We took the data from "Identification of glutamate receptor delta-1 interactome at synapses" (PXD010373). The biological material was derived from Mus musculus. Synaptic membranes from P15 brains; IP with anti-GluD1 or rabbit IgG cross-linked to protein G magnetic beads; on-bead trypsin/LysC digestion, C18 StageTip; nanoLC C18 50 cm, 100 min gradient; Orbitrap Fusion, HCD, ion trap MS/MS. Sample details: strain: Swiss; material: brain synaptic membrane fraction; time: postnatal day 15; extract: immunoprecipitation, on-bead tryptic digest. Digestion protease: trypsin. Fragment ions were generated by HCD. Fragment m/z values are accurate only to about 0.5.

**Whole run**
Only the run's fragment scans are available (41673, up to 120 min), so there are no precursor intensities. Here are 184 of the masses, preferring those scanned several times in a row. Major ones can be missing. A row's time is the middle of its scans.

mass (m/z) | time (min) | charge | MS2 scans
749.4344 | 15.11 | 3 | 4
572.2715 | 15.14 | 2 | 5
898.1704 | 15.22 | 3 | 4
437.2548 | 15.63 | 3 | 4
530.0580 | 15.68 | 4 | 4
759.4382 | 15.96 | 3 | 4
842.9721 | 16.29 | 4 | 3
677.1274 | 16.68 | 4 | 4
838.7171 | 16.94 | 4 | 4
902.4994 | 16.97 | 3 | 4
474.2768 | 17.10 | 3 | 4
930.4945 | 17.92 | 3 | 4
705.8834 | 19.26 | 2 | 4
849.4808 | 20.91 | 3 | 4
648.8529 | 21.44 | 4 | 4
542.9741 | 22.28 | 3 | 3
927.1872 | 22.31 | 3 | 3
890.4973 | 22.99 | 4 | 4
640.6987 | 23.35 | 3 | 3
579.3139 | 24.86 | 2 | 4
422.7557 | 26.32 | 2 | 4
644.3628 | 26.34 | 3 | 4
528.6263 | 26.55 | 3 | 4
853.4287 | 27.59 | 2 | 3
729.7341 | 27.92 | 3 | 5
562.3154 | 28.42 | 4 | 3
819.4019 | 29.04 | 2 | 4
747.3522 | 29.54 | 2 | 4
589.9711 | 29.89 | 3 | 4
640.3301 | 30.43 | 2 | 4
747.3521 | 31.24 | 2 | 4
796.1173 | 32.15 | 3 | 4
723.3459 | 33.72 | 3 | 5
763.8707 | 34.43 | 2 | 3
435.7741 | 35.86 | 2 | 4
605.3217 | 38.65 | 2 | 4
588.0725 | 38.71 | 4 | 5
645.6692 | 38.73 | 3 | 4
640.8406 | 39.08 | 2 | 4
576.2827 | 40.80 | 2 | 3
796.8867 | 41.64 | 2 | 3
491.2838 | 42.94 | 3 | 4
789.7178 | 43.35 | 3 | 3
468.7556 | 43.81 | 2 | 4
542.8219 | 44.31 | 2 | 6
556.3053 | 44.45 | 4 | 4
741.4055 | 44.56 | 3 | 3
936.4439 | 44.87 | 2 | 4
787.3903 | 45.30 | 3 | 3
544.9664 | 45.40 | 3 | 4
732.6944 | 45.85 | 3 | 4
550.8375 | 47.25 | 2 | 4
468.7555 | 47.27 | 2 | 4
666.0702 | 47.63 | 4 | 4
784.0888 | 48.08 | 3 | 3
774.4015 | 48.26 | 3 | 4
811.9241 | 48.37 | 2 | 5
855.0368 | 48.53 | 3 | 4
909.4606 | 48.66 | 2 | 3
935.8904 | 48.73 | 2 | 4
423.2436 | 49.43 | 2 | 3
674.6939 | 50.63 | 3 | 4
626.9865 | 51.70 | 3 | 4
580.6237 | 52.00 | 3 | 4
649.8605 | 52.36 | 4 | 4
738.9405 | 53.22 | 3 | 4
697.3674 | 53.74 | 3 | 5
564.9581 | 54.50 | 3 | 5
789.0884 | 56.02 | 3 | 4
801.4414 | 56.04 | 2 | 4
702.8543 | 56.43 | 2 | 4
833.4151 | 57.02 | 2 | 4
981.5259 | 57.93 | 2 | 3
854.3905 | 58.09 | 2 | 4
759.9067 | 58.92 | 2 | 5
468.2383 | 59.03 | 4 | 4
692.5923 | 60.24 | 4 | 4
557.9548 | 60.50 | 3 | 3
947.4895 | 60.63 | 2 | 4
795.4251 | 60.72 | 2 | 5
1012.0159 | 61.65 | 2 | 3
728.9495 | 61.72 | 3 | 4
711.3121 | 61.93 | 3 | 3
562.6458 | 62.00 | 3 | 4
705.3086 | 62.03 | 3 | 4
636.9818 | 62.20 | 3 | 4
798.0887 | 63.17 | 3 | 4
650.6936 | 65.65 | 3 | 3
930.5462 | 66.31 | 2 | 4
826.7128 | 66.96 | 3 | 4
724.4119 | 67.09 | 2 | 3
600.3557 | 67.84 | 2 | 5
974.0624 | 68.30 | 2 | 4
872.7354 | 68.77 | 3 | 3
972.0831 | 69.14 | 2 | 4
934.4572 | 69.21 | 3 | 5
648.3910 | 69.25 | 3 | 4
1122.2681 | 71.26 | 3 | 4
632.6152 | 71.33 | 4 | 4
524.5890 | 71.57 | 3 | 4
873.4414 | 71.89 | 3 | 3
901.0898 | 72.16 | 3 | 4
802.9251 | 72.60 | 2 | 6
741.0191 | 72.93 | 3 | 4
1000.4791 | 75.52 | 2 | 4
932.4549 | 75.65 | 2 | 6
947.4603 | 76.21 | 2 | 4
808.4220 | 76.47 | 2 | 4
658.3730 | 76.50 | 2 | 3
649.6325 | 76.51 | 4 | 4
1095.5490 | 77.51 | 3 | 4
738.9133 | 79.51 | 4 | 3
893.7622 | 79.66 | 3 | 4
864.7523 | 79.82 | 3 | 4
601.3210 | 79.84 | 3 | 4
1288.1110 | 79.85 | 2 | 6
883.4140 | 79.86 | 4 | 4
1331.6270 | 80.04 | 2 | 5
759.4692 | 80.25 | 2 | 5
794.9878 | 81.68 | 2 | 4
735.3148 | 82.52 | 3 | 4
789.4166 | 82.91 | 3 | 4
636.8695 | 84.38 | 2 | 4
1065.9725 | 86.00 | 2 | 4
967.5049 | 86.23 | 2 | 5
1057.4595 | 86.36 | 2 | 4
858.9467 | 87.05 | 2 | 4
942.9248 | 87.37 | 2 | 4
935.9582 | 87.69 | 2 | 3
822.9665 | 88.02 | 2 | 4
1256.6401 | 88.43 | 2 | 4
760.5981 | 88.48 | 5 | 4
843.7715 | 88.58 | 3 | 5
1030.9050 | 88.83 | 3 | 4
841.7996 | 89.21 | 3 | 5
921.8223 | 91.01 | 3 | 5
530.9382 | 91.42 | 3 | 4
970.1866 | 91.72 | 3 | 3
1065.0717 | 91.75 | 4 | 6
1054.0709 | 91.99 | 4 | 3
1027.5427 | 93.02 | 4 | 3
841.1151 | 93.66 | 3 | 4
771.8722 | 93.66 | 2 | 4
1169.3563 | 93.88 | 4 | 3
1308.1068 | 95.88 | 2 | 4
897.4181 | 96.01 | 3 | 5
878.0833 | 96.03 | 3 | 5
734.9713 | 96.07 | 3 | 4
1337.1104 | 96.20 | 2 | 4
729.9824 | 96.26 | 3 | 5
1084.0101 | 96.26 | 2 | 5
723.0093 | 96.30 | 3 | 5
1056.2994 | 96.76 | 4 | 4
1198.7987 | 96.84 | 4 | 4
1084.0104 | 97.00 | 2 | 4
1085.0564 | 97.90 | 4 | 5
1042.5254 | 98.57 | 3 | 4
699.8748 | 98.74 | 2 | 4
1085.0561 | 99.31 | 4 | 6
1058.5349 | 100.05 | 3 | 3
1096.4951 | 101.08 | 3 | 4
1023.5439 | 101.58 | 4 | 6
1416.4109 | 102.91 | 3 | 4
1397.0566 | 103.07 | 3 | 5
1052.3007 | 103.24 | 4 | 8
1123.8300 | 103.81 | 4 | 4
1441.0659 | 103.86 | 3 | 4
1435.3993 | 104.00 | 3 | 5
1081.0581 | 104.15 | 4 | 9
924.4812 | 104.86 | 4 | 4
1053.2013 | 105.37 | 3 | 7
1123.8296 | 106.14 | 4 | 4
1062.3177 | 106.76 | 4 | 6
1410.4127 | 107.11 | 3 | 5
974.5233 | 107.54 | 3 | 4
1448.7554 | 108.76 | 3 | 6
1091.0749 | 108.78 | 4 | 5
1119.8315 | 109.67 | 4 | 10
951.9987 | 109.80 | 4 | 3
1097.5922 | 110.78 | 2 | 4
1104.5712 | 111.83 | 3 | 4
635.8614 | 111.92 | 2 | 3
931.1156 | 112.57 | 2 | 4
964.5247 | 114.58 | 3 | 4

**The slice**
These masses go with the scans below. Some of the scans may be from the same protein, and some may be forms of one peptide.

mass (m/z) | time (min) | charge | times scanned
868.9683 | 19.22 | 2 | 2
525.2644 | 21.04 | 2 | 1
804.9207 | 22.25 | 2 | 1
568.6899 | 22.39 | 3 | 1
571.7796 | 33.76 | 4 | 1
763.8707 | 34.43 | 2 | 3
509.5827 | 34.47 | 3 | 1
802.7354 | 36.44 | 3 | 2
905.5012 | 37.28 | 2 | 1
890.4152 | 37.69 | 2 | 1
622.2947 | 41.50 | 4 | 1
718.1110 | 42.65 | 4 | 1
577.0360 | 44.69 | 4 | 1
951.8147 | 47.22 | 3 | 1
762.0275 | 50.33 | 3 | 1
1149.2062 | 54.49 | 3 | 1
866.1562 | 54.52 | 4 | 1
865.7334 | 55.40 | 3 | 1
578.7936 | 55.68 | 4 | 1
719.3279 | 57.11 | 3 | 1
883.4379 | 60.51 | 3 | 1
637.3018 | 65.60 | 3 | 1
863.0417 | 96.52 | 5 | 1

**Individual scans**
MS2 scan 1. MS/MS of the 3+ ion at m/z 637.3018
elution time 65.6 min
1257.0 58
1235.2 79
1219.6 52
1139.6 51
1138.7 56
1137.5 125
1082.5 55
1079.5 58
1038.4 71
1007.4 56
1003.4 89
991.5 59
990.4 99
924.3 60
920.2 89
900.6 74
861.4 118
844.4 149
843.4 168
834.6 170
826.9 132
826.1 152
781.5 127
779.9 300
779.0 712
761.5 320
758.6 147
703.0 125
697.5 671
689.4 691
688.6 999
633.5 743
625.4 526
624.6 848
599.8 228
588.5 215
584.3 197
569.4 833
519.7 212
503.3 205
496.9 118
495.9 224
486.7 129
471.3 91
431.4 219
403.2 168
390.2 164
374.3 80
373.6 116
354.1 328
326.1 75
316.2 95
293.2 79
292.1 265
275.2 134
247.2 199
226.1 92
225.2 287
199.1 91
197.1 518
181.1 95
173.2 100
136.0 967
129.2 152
Peak identities:
- imm(Y), 136.0
- a2, 197.1
- b2, 225.2
- y5^2, 316.2
- a3, 326.1
- b3, 354.1
- y3, 390.2
- y7^2, 431.4
- y8^2, 495.9
- y4, 503.3
- y12^3, 519.7
- y9^2, 569.4
- y10^2, 633.5
- y11^2, 697.5
- y12^2, 779.0
- y13-H2O^2, 834.6
- y13^2, 843.4
- y7, 861.4
- y8, 990.4
- y8 isotope, 991.5
- y9, 1137.5
- y9 isotope, 1138.7
Suggested sequence: [-17.0265]-QLEYQQFEDDKLSQR - firm
Source protein: Band 4.1-like protein 3 (Epb41l3, Q9WV92)

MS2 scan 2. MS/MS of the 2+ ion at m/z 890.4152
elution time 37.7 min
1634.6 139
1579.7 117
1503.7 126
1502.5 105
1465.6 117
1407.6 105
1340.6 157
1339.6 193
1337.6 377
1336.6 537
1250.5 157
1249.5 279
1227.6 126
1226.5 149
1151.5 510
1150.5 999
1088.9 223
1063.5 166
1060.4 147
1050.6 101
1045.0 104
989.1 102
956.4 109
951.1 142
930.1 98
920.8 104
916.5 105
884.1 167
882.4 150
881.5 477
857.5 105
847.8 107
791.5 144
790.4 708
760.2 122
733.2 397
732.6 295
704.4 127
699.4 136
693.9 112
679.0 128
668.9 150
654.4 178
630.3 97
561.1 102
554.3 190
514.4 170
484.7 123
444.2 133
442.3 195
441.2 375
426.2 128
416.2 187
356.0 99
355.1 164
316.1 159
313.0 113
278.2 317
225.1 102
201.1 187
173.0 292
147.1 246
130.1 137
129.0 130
Peak identities:
- y1-H2O, 129.0
- y1-NH3, 130.1
- y1, 147.1
- a2, 173.0
- b2, 201.1
- y2, 278.2
- b3, 316.1
- b4-H2O, 355.1
- a5, 416.2
- b5-H2O, 426.2
- y3, 441.2
- b5, 444.2
- y4, 554.3
- b7, 630.3
- y11^2, 668.9
- b8-H2O, 699.4
- y12^2, 704.4
- y13^2, 733.2
- y14^2, 790.4
- p-H2O^2, 881.5
- y7-H2O, 916.5
- y8, 1063.5
- y9, 1150.5
- y9 isotope, 1151.5
- b12, 1226.5
- b12 isotope, 1227.6
- y10, 1249.5
- y10 isotope, 1250.5
- y11, 1336.6
- y11 isotope, 1337.6
- b13, 1339.6
- b13 isotope, 1340.6
- y12, 1407.6
- b14, 1502.5
- y14, 1579.7
Suggested sequence: SLDGASVSENHEIYMK - firm
Source protein: Band 4.1-like protein 3 (Epb41l3, Q9WV92)

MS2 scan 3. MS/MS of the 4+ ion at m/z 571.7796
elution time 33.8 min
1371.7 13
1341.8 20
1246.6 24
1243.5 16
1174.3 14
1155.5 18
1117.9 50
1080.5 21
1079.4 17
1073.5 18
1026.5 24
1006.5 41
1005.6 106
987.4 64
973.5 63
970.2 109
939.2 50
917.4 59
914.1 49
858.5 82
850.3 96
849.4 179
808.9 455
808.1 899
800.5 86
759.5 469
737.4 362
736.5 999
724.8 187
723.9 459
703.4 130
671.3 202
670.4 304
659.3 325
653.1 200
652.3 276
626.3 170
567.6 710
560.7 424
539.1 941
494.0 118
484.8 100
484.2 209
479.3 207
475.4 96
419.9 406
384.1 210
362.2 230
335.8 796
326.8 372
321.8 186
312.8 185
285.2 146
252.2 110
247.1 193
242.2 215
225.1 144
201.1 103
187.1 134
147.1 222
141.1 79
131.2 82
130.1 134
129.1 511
Peak identities:
- y1-H2O, 129.1
- y1, 147.1
- b2, 225.1
- b5^2, 285.2
- b6^2, 335.8
- b7^2 or b11-H2O^3, 384.1
- b8^2, 419.9
- b13^3, 479.3
- b9^2, 484.2
- y8^2, 494.0
- y14^3, 539.1
- p-H2O^4, 567.6
- b6-H2O, 652.3
- y11^2, 659.3
- b6, 670.4
- y12^2, 723.9
- y13^2, 759.5
- y14^2, 808.1
- y7, 849.4
- y7 isotope, 850.3
- y15^2, 858.5
- b17^2, 970.2
- b18^2, 1005.6
- y10, 1246.6
Suggested sequence: SHRGMTPAEAEMHFLENAKK - firm
Source protein: Band 4.1-like protein 3 (Epb41l3, Q9WV92)

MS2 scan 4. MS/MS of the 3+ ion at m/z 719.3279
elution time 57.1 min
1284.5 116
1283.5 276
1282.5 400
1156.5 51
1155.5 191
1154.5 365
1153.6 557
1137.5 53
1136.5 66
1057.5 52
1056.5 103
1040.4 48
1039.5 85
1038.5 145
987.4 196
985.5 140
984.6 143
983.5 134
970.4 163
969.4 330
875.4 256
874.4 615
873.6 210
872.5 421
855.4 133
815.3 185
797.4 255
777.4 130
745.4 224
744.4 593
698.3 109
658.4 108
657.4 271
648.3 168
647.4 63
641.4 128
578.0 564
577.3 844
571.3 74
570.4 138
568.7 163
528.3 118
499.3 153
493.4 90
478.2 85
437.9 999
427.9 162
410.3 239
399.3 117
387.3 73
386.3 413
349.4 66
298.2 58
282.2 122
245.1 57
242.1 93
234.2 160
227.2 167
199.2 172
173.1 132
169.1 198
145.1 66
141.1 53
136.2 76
Peak identities:
- imm(Y), 136.2
- a2, 199.2
- b2, 227.2
- y2, 234.2
- y3, 349.4
- y8^2, 437.9
- y4, 478.2
- y9-H2O^2, 493.4
- y5, 577.3
- y6, 648.3
- y7, 777.4
- y8, 874.4
- y8 isotope, 875.4
- b8, 1038.5
- b8 isotope, 1039.5
- b9-NH3, 1136.5
- b9-NH3 isotope, 1137.5
- b9, 1153.6
- b9 isotope, 1154.5
- b10, 1282.5
- b10 isotope, 1283.5
Suggested sequence: LLDRFDYDDEPEAVEDSK - firm
Source protein: SR-related and CTD-associated factor 4 (Scaf4, Q7TSH6)

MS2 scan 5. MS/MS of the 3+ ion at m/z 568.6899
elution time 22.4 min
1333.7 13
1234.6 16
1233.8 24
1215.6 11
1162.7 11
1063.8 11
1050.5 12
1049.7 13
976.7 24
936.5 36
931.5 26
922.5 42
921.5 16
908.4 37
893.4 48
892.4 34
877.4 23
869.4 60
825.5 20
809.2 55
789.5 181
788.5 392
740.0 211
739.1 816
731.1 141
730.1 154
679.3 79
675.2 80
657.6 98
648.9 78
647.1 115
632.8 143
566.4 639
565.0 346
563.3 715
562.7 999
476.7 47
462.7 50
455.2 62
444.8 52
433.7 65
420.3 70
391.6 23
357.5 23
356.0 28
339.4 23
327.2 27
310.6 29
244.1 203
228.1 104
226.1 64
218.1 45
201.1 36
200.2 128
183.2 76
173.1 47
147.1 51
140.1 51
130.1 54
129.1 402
Peak identities:
- y1-H2O, 129.1
- y1, 147.1
- a2, 200.2
- y2-H2O, 226.1
- b2, 228.1
- y2, 244.1
- y12^2, 675.2
- y13-H2O^2, 730.1
- y13^2, 739.1
- y14^2, 788.5
- b11-NH3, 1233.8
- b11-NH3 isotope, 1234.6
Suggested sequence: KVQKPLLQAPFLPPK - speculative; alternatively VGKAKWKPLELPLPK - speculative
Another sequence also explains some of the peaks.
Source protein: Rho-related BTB domain-containing protein 1 (Rhobtb1, Q9DAK3), if the peptide is right

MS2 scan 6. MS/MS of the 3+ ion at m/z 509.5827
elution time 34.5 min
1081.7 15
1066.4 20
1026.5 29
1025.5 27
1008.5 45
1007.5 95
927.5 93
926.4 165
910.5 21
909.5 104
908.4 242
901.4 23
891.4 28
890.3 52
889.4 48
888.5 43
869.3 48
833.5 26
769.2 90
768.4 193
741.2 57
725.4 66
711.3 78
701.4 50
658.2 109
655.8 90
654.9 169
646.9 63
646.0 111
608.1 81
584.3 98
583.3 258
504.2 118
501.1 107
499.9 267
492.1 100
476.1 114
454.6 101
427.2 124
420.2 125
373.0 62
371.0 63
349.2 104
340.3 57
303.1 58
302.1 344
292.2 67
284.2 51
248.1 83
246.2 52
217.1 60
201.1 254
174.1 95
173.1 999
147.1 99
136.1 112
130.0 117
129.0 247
Peak identities:
- y1-H2O, 129.0
- imm(Y), 136.1
- y1, 147.1
- a2, 173.1
- b2, 201.1
- y2, 248.1
- y5^2, 292.2
- y3, 349.2
- b4, 373.0
- y4, 420.2
- y5, 583.3
- y5 isotope, 584.3
- y13-H2O^2, 654.9
- b7, 658.2
- y6, 711.3
- y7, 768.4
- y7 isotope, 769.2
- y8, 869.3
- y9, 926.4
- y9 isotope, 927.5
- y10, 1025.5
Suggested sequence: SLDGEVGTGQYATTK - firm
Source protein: a variant or close relative of Band 4.1-like protein 3 (Epb41l3, Q9WV92)

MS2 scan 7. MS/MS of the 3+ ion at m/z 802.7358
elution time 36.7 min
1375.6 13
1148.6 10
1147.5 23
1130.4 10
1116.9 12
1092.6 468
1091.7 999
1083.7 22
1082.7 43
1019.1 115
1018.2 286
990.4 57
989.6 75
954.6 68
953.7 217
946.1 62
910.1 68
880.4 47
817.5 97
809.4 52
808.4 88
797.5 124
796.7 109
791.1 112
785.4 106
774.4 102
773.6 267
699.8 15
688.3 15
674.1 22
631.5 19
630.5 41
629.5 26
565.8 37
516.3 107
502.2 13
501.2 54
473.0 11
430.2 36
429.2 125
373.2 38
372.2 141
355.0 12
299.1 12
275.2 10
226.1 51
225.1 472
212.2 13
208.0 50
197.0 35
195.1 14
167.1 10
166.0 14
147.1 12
Peak identities:
- y1, 147.1
- a2, 197.0
- b2, 225.1
- y3, 275.2
- b3, 372.2
- b3 isotope, 373.2
- y5, 429.2
- y5 isotope, 430.2
- b4, 501.2
- b4 isotope, 502.2
- y6 or b9^2, 516.3
- b12^2, 674.1
- y9 or y23^3, 773.6
- p-H2O^3, 796.7
- b15-H2O^2, 808.4
- b15^2, 817.5
- b17-H2O^2, 880.4
- y19^2, 910.1
- b18^2, 946.1
- y20^2, 953.7
- b19^2, 989.6
- y21^2, 1018.2
- y22-H2O^2, 1082.7
- y22^2, 1091.7
- y13, 1147.5
- y13 isotope, 1148.6
- y15, 1375.6
Suggested sequence: SHFESSTVRVESTSVGSISPGGAK - firm
Source protein: Band 4.1-like protein 3 (Epb41l3, Q9WV92)

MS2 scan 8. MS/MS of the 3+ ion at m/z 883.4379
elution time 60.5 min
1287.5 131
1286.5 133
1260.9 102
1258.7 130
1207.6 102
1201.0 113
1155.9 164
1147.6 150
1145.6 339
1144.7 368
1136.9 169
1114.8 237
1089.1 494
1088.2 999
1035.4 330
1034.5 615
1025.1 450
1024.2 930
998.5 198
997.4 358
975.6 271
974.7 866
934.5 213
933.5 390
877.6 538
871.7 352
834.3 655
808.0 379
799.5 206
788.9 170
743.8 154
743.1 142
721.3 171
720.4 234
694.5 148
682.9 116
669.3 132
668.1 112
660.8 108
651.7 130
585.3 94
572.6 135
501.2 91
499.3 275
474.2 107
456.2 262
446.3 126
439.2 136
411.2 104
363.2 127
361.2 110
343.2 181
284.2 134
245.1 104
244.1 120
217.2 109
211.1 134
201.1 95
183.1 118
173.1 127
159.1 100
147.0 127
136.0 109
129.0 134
Peak identities:
- y1, 147.0
- imm(W), 159.1
- b2, 173.1
- b4-H2O, 343.2
- b4, 361.2
- y3, 363.2
- a5, 446.3
- b5-H2O, 456.2
- b5, 474.2
- b6-NH3, 585.3
- b13^2, 694.5
- y7, 720.4
- b15^2, 808.0
- y8, 834.3
- p-H2O^3, 877.6
- y9, 933.5
- y9 isotope, 934.5
- y18^2, 974.7
- y19^2, 1024.2
- y10, 1034.5
- y10 isotope, 1035.4
- y20^2, 1088.2
- y21^2 or b11, 1144.7
- y11, 1147.6
- b12, 1258.7
Suggested sequence: GDSTLQVSSRLNENLTVNGGGWSEK - firm
Source protein: Protein LYRIC (Mtdh, Q80WJ7)

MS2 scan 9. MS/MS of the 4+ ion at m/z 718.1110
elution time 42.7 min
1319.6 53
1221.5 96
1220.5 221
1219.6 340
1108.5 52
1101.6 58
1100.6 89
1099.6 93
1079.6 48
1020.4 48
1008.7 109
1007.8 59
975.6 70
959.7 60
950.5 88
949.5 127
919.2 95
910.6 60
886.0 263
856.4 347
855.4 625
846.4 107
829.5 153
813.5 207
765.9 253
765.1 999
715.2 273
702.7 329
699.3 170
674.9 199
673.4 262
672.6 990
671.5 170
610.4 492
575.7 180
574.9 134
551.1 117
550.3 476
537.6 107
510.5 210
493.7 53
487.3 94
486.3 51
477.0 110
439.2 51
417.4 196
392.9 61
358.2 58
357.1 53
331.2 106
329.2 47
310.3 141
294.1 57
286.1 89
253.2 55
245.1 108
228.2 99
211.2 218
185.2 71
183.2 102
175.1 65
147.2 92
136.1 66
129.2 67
Peak identities:
- y1-H2O, 129.2
- y1, 147.2
- b2, 185.2
- a3, 228.2
- b7^2, 392.9
- b9^2, 477.0
- y14^3, 510.5
- b10^2, 550.3
- y11^2, 610.4
- b12^2, 671.5
- y18^3, 672.6
- y14^2, 765.1
- y15^2, 829.5
- y8-H2O or b23^3, 846.4
- b8, 855.4
- b8 isotope, 856.4
- y16^2, 886.0
- y17^2, 959.7
- y18^2, 1007.8
- b10, 1099.6
- y11, 1219.6
- y11 isotope, 1220.5
Suggested sequence: LAARQEDAPM[+15.9949]IEPLVPEETKQSSGEK - good
Source protein: Band 4.1-like protein 3 (Epb41l3, Q9WV92)

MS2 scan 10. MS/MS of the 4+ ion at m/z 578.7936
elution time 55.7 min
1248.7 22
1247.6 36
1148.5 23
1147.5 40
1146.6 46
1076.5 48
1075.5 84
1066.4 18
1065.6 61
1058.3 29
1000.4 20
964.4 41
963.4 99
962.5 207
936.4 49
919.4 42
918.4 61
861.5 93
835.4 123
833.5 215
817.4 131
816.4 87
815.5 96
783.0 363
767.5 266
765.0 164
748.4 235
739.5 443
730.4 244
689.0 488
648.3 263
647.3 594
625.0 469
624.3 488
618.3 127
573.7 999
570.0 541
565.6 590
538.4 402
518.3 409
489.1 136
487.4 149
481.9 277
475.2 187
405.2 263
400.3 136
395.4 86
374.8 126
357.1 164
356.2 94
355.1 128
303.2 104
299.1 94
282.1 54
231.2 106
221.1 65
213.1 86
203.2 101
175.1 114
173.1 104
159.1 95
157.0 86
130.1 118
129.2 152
Peak identities:
- a1, 129.2
- y1-H2O, 157.0
- imm(W), 159.1
- y1, 175.1
- b3^2, 203.2
- y2, 303.2
- b6^2, 374.8
- b3, 405.2
- y7^2, 481.9
- b4, 518.3
- y8^2, 538.4
- y9^2, 573.7
- y4, 618.3
- y10^2, 624.3
- b5, 647.3
- b5 isotope, 648.3
- y11^2, 689.0
- y12^2, 739.5
- b6, 748.4
- y13^2, 783.0
- b7-H2O, 817.4
- y14^2, 833.5
- b7, 835.4
- y6, 861.5
- b8-H2O, 918.4
- b8, 936.4
- y7, 962.5
- y7 isotope, 963.4
- b9, 1065.6
- b9 isotope, 1066.4
- y8, 1075.5
- y8 isotope, 1076.5
- y9, 1146.6
- y9 isotope, 1147.5
- y10, 1247.6
- y10 isotope, 1248.7
Suggested sequence: RTFLETSTETALTNEWEKR - firm
Source protein: Band 4.1-like protein 3 (Epb41l3, Q9WV92)

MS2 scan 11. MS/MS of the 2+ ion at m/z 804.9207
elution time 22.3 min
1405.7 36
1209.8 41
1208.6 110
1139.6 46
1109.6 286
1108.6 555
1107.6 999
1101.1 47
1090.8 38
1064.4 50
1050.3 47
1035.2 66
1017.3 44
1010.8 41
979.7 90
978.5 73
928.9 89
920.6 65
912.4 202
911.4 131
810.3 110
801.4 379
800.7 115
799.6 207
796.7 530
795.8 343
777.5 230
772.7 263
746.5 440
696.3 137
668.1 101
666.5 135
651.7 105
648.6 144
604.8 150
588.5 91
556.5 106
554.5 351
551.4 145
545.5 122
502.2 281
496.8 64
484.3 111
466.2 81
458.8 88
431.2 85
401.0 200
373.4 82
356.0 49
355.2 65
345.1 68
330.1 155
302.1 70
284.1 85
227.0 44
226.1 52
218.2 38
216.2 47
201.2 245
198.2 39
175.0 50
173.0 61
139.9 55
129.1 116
Peak identities:
- y1-H2O, 129.1
- a2, 173.0
- b2, 201.2
- a3, 302.1
- b3, 330.1
- a4, 373.4
- b4, 401.0
- b5-H2O, 484.3
- y9-H2O^2, 496.8
- b5, 502.2
- y10-H2O^2, 545.5
- y10^2, 554.5
- y11^2, 604.8
- p-H2O^2, 795.8
- b8, 799.6
- b8 isotope, 800.7
- y7, 810.3
- y8, 911.4
- y9, 1010.8
- y10-NH3, 1090.8
- y10, 1107.6
- y10 isotope, 1108.6
- b11, 1139.6
- y11, 1208.6
- b13, 1405.7
Suggested sequence: AEEATPVTALRHEGK - firm
Source protein: Band 4.1-like protein 3 (Epb41l3, Q9WV92)

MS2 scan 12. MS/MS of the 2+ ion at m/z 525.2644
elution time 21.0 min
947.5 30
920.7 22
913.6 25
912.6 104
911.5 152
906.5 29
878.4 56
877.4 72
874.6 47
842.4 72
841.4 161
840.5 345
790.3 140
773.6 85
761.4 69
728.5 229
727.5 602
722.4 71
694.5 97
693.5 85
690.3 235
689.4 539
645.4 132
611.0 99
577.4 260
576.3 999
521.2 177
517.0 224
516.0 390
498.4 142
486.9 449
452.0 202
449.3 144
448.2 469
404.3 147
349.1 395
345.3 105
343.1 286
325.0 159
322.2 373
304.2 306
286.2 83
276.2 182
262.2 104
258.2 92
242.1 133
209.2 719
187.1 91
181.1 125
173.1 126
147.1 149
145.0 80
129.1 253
Peak identities:
- a2, 145.0
- b2, 173.1
- b3-H2O, 242.1
- y2, 262.2
- b4-H2O, 343.1
- y6^2, 345.3
- y3, 349.1
- y4, 448.2
- y4 isotope, 449.3
- p-H2O^2, 516.0
- y5, 576.3
- y5 isotope, 577.4
- y6, 689.4
- y6 isotope, 690.3
- y7, 790.3
- y8, 877.4
Suggested sequence: GDSTLQVSSR - firm
Source protein: Protein LYRIC (Mtdh, Q80WJ7)

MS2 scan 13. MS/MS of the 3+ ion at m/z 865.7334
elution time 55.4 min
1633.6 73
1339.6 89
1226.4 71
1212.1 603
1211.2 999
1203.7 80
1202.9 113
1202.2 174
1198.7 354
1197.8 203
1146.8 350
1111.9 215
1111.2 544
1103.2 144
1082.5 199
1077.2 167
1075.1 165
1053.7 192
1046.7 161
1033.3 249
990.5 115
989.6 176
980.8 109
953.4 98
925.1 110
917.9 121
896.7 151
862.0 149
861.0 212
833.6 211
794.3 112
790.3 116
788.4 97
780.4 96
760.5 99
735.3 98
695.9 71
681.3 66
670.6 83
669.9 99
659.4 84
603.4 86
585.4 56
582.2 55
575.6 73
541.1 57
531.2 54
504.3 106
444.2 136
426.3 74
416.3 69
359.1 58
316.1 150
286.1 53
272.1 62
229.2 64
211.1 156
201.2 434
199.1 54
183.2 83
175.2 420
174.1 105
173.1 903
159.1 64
Relative to scan 2, the neutral mass is about 815.36 Da heavier. Shared peaks include scan 2's b2, b3, b5, b12 and b13. Shifted by that mass, divided by the ion's charge: scan 2's y12^2 to 1111.9 (y21^2 here).
Peak identities:
- a2, 173.1
- y2, 175.2
- b2-H2O, 183.2
- b2, 201.2
- y3-H2O, 286.1
- b3, 316.1
- b8^2, 359.1
- a5, 416.3
- b5-H2O, 426.3
- b5, 444.2
- b6, 531.2
- y19^2, 1033.3
- b21^2, 1111.2
- y21^2, 1111.9
- b22^2, 1146.8
- b23-H2O^2, 1202.2
- b23^2, 1211.2
- b12, 1226.4
- b13, 1339.6
- b15, 1633.6
Suggested sequence: SLDGASVSENHEIYMKDSVSAAEVG - firm
Source protein: Band 4.1-like protein 3 (Epb41l3, Q9WV92)

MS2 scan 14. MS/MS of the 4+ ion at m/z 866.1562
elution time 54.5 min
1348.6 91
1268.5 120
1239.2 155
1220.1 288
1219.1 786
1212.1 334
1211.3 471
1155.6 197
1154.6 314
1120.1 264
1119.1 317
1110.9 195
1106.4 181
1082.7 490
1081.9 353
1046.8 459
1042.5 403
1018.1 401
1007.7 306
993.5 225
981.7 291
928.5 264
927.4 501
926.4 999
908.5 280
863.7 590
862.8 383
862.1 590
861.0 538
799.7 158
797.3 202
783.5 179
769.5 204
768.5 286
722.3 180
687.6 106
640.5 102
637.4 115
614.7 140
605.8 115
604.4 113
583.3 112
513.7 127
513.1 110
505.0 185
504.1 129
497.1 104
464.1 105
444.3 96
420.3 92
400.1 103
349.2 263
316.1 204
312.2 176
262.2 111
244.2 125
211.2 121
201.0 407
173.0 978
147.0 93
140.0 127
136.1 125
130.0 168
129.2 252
Against scan 13, the neutral mass is about 866.42 Da heavier. Recurring here: that scan's b2, b3 and b5.
Peak identities:
- y1-H2O, 129.2
- imm(Y), 136.1
- y1, 147.0
- a2, 173.0
- b2, 201.0
- b3, 316.1
- y3, 349.2
- y4, 420.3
- b5, 444.3
- y5, 583.3
- y7, 768.5
- y9-H2O, 908.5
- y9, 926.4
- y9 isotope, 927.4
- y11 or b22^2, 1154.6
- b23^2, 1219.1
- b24^2, 1268.5
Suggested sequence: SLDGASVSENHEIYM[+15.9949]KDSVSAAEVGTGQYATTK - good
Source protein: Band 4.1-like protein 3 (Epb41l3, Q9WV92)

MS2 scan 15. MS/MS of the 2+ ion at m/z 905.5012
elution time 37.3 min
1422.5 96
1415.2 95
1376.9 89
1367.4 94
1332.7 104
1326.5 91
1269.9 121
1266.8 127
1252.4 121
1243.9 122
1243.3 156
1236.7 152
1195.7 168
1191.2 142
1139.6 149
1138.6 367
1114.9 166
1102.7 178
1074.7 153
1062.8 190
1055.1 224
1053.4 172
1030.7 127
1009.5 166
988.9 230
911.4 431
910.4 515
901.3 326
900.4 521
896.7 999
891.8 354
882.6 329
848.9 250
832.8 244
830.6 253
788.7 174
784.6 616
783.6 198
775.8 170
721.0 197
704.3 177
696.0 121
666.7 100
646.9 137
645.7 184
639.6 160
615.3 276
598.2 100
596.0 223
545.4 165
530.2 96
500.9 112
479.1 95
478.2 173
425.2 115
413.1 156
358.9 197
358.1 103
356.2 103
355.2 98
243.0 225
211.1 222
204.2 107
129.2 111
Peak identities:
- b2, 243.0
- b3, 356.2
- b4-H2O, 425.2
- y4, 478.2
- y5-NH3, 598.2
- y5, 615.3
- y14^2, 784.6
- y15^2, 848.9
- p-H2O^2, 896.7
- b8, 900.4
- b8 isotope, 901.3
- y8, 910.4
- y9, 1009.5
- y10, 1138.6
- y10 isotope, 1139.6
- b11, 1195.7
- y11, 1266.8
- b12, 1332.7
Suggested sequence: LEISTKEVPVVHTETK - firm
Source protein: Band 4.1-like protein 3 (Epb41l3, Q9WV92)

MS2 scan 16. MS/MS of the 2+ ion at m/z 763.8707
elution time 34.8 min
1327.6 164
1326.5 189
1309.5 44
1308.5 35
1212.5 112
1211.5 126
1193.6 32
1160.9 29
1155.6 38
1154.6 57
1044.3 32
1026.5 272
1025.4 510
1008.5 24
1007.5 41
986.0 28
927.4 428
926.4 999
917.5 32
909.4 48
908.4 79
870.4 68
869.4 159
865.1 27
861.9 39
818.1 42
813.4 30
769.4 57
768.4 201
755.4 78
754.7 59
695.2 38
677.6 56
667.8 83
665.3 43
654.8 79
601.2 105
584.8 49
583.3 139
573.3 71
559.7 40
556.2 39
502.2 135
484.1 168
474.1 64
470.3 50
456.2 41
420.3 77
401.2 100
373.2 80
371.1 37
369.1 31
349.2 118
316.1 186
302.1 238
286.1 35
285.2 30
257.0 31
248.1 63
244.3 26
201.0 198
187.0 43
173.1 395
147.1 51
Same neutral mass as scan 6, at another charge and at about the same time. Recurring here: scan 6's y2, y3, y4, y5, y7, y8, y9 and y10.
Peak identities:
- y1, 147.1
- a2, 173.1
- b2, 201.0
- y2, 248.1
- b3, 316.1
- y3, 349.2
- b4, 373.2
- y4, 420.3
- a5, 474.1
- b5-H2O, 484.1
- b5, 502.2
- a6, 573.3
- y5, 583.3
- b6, 601.2
- y7, 768.4
- y7 isotope, 769.4
- y8, 869.4
- y8 isotope, 870.4
- y9-H2O, 908.4
- y9, 926.4
- y9 isotope, 927.4
- y10-H2O, 1007.5
- y10, 1025.4
- y10 isotope, 1026.5
- y11, 1154.6
- y11 isotope, 1155.6
- y12-H2O, 1193.6
- y12, 1211.5
- y12 isotope, 1212.5
- y13-H2O, 1308.5
- y13-NH3, 1309.5
- y13, 1326.5
- y13 isotope, 1327.6
Suggested sequence: SLDGEVGTGQYATTK - firm
Source protein: a variant or close relative of Band 4.1-like protein 3 (Epb41l3, Q9WV92)

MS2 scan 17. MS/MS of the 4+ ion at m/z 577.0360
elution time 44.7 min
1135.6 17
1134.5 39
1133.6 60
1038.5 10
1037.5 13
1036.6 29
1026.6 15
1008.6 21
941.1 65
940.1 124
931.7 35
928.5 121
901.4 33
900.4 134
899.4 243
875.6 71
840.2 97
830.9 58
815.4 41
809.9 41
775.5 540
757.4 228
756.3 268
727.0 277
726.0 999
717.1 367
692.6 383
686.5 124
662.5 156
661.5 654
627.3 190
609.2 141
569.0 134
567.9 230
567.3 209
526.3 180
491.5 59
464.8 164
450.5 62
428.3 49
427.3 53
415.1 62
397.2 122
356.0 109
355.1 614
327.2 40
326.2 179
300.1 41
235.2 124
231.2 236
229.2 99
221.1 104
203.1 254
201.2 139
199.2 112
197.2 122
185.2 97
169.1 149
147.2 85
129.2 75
Peak identities:
- y1-H2O, 129.2
- y1, 147.2
- a2, 203.1
- b2, 231.2
- a3, 300.1
- b4, 427.3
- y8^2, 450.5
- y10^2, 567.3
- b6, 627.3
- y12^2, 661.5
- y19^3, 692.6
- y13-H2O^2, 717.1
- y13^2, 726.0
- b7, 756.3
- y14^2, 775.5
- y15-H2O^2, 830.9
- y15^2, 840.2
- y16^2, 875.6
- y8, 899.4
- y8 isotope, 900.4
- y17^2, 940.1
- y9, 1036.6
- y9 isotope, 1037.5
- y10, 1133.6
- y10 isotope, 1134.5
Suggested sequence: TEPVEAEVESTPHPQPLSTEK - firm
Source protein: Band 4.1-like protein 3 (Epb41l3, Q9WV92)

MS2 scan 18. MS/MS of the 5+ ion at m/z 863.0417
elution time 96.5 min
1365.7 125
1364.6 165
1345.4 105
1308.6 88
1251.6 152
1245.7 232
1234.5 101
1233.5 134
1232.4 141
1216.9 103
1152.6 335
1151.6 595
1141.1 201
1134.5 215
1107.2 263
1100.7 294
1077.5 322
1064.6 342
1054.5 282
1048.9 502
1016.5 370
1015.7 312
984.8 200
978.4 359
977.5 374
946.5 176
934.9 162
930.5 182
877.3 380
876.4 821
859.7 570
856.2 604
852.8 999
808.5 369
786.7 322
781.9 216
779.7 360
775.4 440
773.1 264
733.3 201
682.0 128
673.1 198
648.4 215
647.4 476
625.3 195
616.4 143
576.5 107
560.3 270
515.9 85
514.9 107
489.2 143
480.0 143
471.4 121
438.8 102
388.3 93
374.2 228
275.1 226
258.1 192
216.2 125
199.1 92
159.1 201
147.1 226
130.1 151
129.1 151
Peak identities:
- y1-H2O, 129.1
- y1-NH3, 130.1
- y1, 147.1
- imm(W), 159.1
- b2-NH3, 199.1
- b2, 216.2
- y2-NH3, 258.1
- y2, 275.1
- y3, 374.2
- y6^2, 388.3
- y7^2, 438.8
- b5, 489.2
- y4, 560.3
- y10^2, 576.5
- b12^2, 625.3
- y5, 647.4
- y5 isotope, 648.4
- b13^2, 682.0
- y6, 775.4
- b15^2, 781.9
- p-H2O^5, 859.7
- y7, 876.4
- y7 isotope, 877.3
- y8, 977.5
- b30^3, 1054.5
- y9, 1064.6
- y10-NH3, 1134.5
- y10, 1151.6
- y10 isotope, 1152.6
- y34^3 or b12-NH3, 1232.4
- b36^3, 1251.6
- y13, 1364.6
- y13 isotope, 1365.7
Suggested sequence: QSSGEKLMDGSEILSLLESARKPTEFIGGVSSTTQSWVQK - good
Source protein: Band 4.1-like protein 3 (Epb41l3, Q9WV92)

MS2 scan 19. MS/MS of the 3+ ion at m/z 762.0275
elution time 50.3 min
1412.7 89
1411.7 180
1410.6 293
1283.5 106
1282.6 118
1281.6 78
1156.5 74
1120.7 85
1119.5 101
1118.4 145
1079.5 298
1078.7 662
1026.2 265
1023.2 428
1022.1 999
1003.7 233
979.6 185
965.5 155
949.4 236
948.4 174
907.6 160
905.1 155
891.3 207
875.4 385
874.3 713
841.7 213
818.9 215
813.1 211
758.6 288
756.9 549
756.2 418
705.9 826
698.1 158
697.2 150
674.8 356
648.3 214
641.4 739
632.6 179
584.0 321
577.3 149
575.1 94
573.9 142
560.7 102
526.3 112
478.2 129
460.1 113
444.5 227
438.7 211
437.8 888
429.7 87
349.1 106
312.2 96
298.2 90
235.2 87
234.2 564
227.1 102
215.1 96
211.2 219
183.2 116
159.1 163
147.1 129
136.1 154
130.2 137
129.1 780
Relative to scan 4, the neutral mass is about 128.10 Da heavier. Shared peaks include that scan's y2, y3, y4, y5, y6, y8 and y8^2. Shifted by that mass: scan 4's b9 to 1281.6 (b10 here), b10 to 1410.6 (b11 here).
Peak identities:
- y1-H2O, 129.1
- imm(Y), 136.1
- y1, 147.1
- y2, 234.2
- y3, 349.1
- y8^2, 437.8
- y4-H2O, 460.1
- y4, 478.2
- b8^2, 526.3
- y5, 577.3
- b9^2, 584.0
- b10^2, 641.4
- y6, 648.3
- b11^2, 705.9
- b13^2, 818.9
- y8, 874.3
- y8 isotope, 875.4
- y16^2, 965.5
- y17^2, 1022.1
- b17^2, 1026.2
- y18^2, 1078.7
- y10, 1118.4
- y10 isotope, 1119.5
- b10, 1281.6
- b11, 1410.6
- b11 isotope, 1411.7
Suggested sequence: KLLDRFDYDDEPEAVEDSK - firm
Source protein: SR-related and CTD-associated factor 4 (Scaf4, Q7TSH6)

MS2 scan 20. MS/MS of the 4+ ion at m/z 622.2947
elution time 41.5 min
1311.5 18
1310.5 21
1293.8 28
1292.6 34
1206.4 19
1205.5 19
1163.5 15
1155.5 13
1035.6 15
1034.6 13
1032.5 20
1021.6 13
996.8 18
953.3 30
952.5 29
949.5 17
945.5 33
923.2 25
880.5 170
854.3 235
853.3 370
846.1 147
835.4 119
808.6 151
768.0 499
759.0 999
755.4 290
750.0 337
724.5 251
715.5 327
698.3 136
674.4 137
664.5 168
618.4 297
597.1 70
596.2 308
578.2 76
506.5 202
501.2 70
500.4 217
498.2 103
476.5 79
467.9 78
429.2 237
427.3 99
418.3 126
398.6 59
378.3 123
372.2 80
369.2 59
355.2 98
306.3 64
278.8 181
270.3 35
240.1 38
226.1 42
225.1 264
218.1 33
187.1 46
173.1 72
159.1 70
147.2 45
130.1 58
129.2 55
Compared with scan 7, this peptide measures about 79.96 Da heavier. Shared peaks include that scan's b2, b3, y1 and y5.
Peak identities:
- y1-NH3, 130.1
- y1, 147.2
- y2, 218.1
- b2, 225.1
- y7-H3PO4^2, 306.3
- b3, 372.2
- y9-H3PO4^2, 378.3
- y8^2, 398.6
- y9^2, 427.3
- y5, 429.2
- y6-H3PO4, 498.2
- y6-H2O, 578.2
- y6, 596.2
- y6 isotope, 597.1
- y8-H3PO4, 698.3
- b13-H2O^2, 715.5
- b13^2, 724.5
- y9-H3PO4, 755.4
- b14-H2O^2, 759.0
- b14^2, 768.0
- b15-H2O^2, 808.6
- y9-H2O, 835.4
- b16^2, 846.1
- y9, 853.3
- y9 isotope, 854.3
- b17-H2O^2, 880.5
- y10, 952.5
Suggested sequence: SHFESSTVRVESTSVGSIS[+79.9663]PGGAK - firm
Source protein: Band 4.1-like protein 3 (Epb41l3, Q9WV92)

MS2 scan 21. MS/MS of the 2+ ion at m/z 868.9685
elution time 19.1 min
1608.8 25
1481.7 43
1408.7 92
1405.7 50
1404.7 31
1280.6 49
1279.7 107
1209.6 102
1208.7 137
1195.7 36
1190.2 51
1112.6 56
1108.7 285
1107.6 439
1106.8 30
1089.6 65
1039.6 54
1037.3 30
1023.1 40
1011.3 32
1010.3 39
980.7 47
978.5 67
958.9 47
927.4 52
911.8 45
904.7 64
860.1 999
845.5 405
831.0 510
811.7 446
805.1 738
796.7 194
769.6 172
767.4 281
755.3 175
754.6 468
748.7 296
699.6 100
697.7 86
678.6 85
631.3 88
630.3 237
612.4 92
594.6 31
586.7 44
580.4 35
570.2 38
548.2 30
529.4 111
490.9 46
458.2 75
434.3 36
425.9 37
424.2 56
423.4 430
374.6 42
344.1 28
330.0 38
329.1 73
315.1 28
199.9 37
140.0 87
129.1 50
Against scan 11, this peptide measures about 128.10 Da heavier. The peaks in common include that scan's y10 and y11. Moved by the same mass: that scan's b2 to 329.1 (b3 here), b3 to 458.2 (b4 here), b4 to 529.4 (b5 here), b5 to 630.3 (b6 here), b8 to 927.4 (b9 here).
Peak identities:
- y1-H2O, 129.1
- y3-H2O, 315.1
- b3, 329.1
- b4, 458.2
- b5, 529.4
- b6-H2O, 612.4
- b6, 630.3
- b6 isotope, 631.3
- b14^2, 767.4
- y14^2, 769.6
- y15^2, 805.1
- p-H2O^2, 860.1
- b9, 927.4
- y10-H2O, 1089.6
- y10, 1107.6
- y10 isotope, 1108.7
- y11, 1208.7
- y11 isotope, 1209.6
- y12, 1279.7
- y12 isotope, 1280.6
- b13, 1404.7
- y13, 1408.7
- y15, 1608.8
Suggested sequence: KAEEATPVTALRHEGK - firm
Source protein: Band 4.1-like protein 3 (Epb41l3, Q9WV92)

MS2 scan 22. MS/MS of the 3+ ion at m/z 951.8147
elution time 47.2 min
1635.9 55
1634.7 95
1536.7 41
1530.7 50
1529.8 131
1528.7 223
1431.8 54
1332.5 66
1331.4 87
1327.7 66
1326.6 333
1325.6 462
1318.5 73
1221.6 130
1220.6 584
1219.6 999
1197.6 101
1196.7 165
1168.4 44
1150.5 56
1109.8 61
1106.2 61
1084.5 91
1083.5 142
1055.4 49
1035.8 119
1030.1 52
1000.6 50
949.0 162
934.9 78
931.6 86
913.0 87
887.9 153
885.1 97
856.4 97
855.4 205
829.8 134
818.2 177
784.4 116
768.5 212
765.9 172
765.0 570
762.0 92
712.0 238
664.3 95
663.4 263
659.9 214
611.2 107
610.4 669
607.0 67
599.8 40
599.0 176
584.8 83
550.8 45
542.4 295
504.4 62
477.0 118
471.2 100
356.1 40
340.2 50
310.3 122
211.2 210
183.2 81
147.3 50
Against scan 9, this peptide measures about 15.99 Da lighter. Recurring here: that scan's b8, b9^2, y1, y11, y11^2, y14^2 and y15^2. Shifted by that mass, divided by the ion's charge: that scan's b10 to 1083.5, b10^2 to 542.4, b12^2 to 663.4.
Peak identities:
- y1, 147.3
- b9^2, 477.0
- b10^2, 542.4
- b11^2, 599.0
- y11^2, 610.4
- y12^2, 659.9
- b12^2, 663.4
- b13^2, 712.0
- y14^2, 765.0
- b14^2, 768.5
- b7, 784.4
- b15^2, 818.2
- y15^2, 829.8
- b8, 855.4
- b8 isotope, 856.4
- y19^2, 1035.8
- a10, 1055.4
- b10, 1083.5
- b10 isotope, 1084.5
- b11, 1196.7
- b11 isotope, 1197.6
- y11, 1219.6
- y11 isotope, 1220.6
- y12, 1318.5
- b12, 1325.6
- b12 isotope, 1326.6
- y13, 1431.8
- y14, 1528.7
- y14 isotope, 1529.8
- b15, 1634.7
- b15 isotope, 1635.9
Suggested sequence: LAARQEDAPMIEPLVPEETKQSSGEK - good
Source protein: Band 4.1-like protein 3 (Epb41l3, Q9WV92)

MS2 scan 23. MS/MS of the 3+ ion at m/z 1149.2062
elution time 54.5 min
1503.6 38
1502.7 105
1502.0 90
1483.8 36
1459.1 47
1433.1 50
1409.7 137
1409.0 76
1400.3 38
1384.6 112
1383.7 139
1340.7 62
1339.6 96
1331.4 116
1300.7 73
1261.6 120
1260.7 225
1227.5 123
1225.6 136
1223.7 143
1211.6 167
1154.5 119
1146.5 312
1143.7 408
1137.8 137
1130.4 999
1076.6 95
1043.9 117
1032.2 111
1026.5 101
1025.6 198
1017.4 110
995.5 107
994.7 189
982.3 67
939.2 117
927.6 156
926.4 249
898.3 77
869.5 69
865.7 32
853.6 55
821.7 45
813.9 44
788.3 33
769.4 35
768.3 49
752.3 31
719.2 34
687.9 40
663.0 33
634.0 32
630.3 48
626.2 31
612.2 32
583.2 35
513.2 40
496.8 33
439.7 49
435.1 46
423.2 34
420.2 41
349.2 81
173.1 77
Relative to scan 14, this peptide measures about 16.00 Da lighter. Recurring here: that scan's y3, y4, y5, y7 and y9. Moved by the same mass, divided by the ion's charge: that scan's b24^2 to 1260.7.
Peak identities:
- a2, 173.1
- y3, 349.2
- y4, 420.2
- y8^2, 435.1
- y5, 583.2
- b7, 630.3
- y7, 768.3
- y8, 869.5
- y9, 926.4
- y9 isotope, 927.6
- b17^2, 939.2
- b18^2, 982.3
- y10, 1025.6
- y10 isotope, 1026.5
- b19^2, 1032.2
- b22-H2O^2, 1137.8
- b22^2, 1146.5
- y11, 1154.5
- y12, 1225.6
- b24^2, 1260.7
- y24^2, 1300.7
- b13 or b26^2, 1339.6
- y14, 1383.7
- y14 isotope, 1384.6
- y28^2, 1502.0
- b14, 1502.7
- b14 isotope, 1503.6
Suggested sequence: SLDGASVSENHEIYMKDSVSAAEVGTGQYATTK - firm
Source protein: Band 4.1-like protein 3 (Epb41l3, Q9WV92)

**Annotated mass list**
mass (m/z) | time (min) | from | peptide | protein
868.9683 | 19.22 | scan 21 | KAEEATPVTALRHEGK | Epb41l3
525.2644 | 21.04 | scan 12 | GDSTLQVSSR | Mtdh
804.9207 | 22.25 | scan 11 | AEEATPVTALRHEGK | Epb41l3
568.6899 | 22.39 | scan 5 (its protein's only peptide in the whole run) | KVQKPLLQAPFLPPK (only a guess) | Rhobtb1, if the peptide is right (rests on one peptide)
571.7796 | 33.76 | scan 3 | SHRGMTPAEAEMHFLENAKK | Epb41l3
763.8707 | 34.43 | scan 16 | SLDGEVGTGQYATTK | a variant or close relative of Epb41l3
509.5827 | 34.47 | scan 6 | SLDGEVGTGQYATTK | a variant or close relative of Epb41l3
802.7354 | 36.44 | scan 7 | SHFESSTVRVESTSVGSISPGGAK | Epb41l3
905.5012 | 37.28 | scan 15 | LEISTKEVPVVHTETK | Epb41l3
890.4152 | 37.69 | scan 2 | SLDGASVSENHEIYMK | Epb41l3
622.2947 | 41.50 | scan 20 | SHFESSTVRVESTSVGSIS[+79.9663]PGGAK | Epb41l3
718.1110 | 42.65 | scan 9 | LAARQEDAPM[+15.9949]IEPLVPEETKQSSGEK | Epb41l3
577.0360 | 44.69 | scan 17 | TEPVEAEVESTPHPQPLSTEK | Epb41l3
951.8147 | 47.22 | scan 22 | LAARQEDAPMIEPLVPEETKQSSGEK | Epb41l3
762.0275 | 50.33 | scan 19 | KLLDRFDYDDEPEAVEDSK | Scaf4
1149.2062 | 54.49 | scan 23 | SLDGASVSENHEIYMKDSVSAAEVGTGQYATTK | Epb41l3
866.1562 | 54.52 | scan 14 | SLDGASVSENHEIYM[+15.9949]KDSVSAAEVGTGQYATTK | Epb41l3
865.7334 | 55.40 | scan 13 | SLDGASVSENHEIYMKDSVSAAEVG | Epb41l3
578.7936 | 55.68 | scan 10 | RTFLETSTETALTNEWEKR | Epb41l3
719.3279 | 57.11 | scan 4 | LLDRFDYDDEPEAVEDSK | Scaf4
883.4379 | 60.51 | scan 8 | GDSTLQVSSRLNENLTVNGGGWSEK | Mtdh
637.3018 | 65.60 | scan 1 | [-17.0265]-QLEYQQFEDDKLSQR | Epb41l3
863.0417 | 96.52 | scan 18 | QSSGEKLMDGSEILSLLESARKPTEFIGGVSSTTQSWVQK | Epb41l3

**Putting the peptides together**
- Scans 1, 2, 3, 6, 7, 9, 10, 11, 13, 14, 15, 16, 17, 18, 20, 21, 22 and 23: 14 peptides of Band 4.1-like protein 3 (Epb41l3, Q9WV92) or of its close relatives.
- Scans 4 and 19: 2 peptides of SR-related and CTD-associated factor 4 (Scaf4, Q7TSH6). These scans cover residues 250-268 of its 1183 residues.
- Scans 8 and 12: 2 peptides of Protein LYRIC (Mtdh, Q80WJ7). These scans cover residues 264-288 of its 579 residues.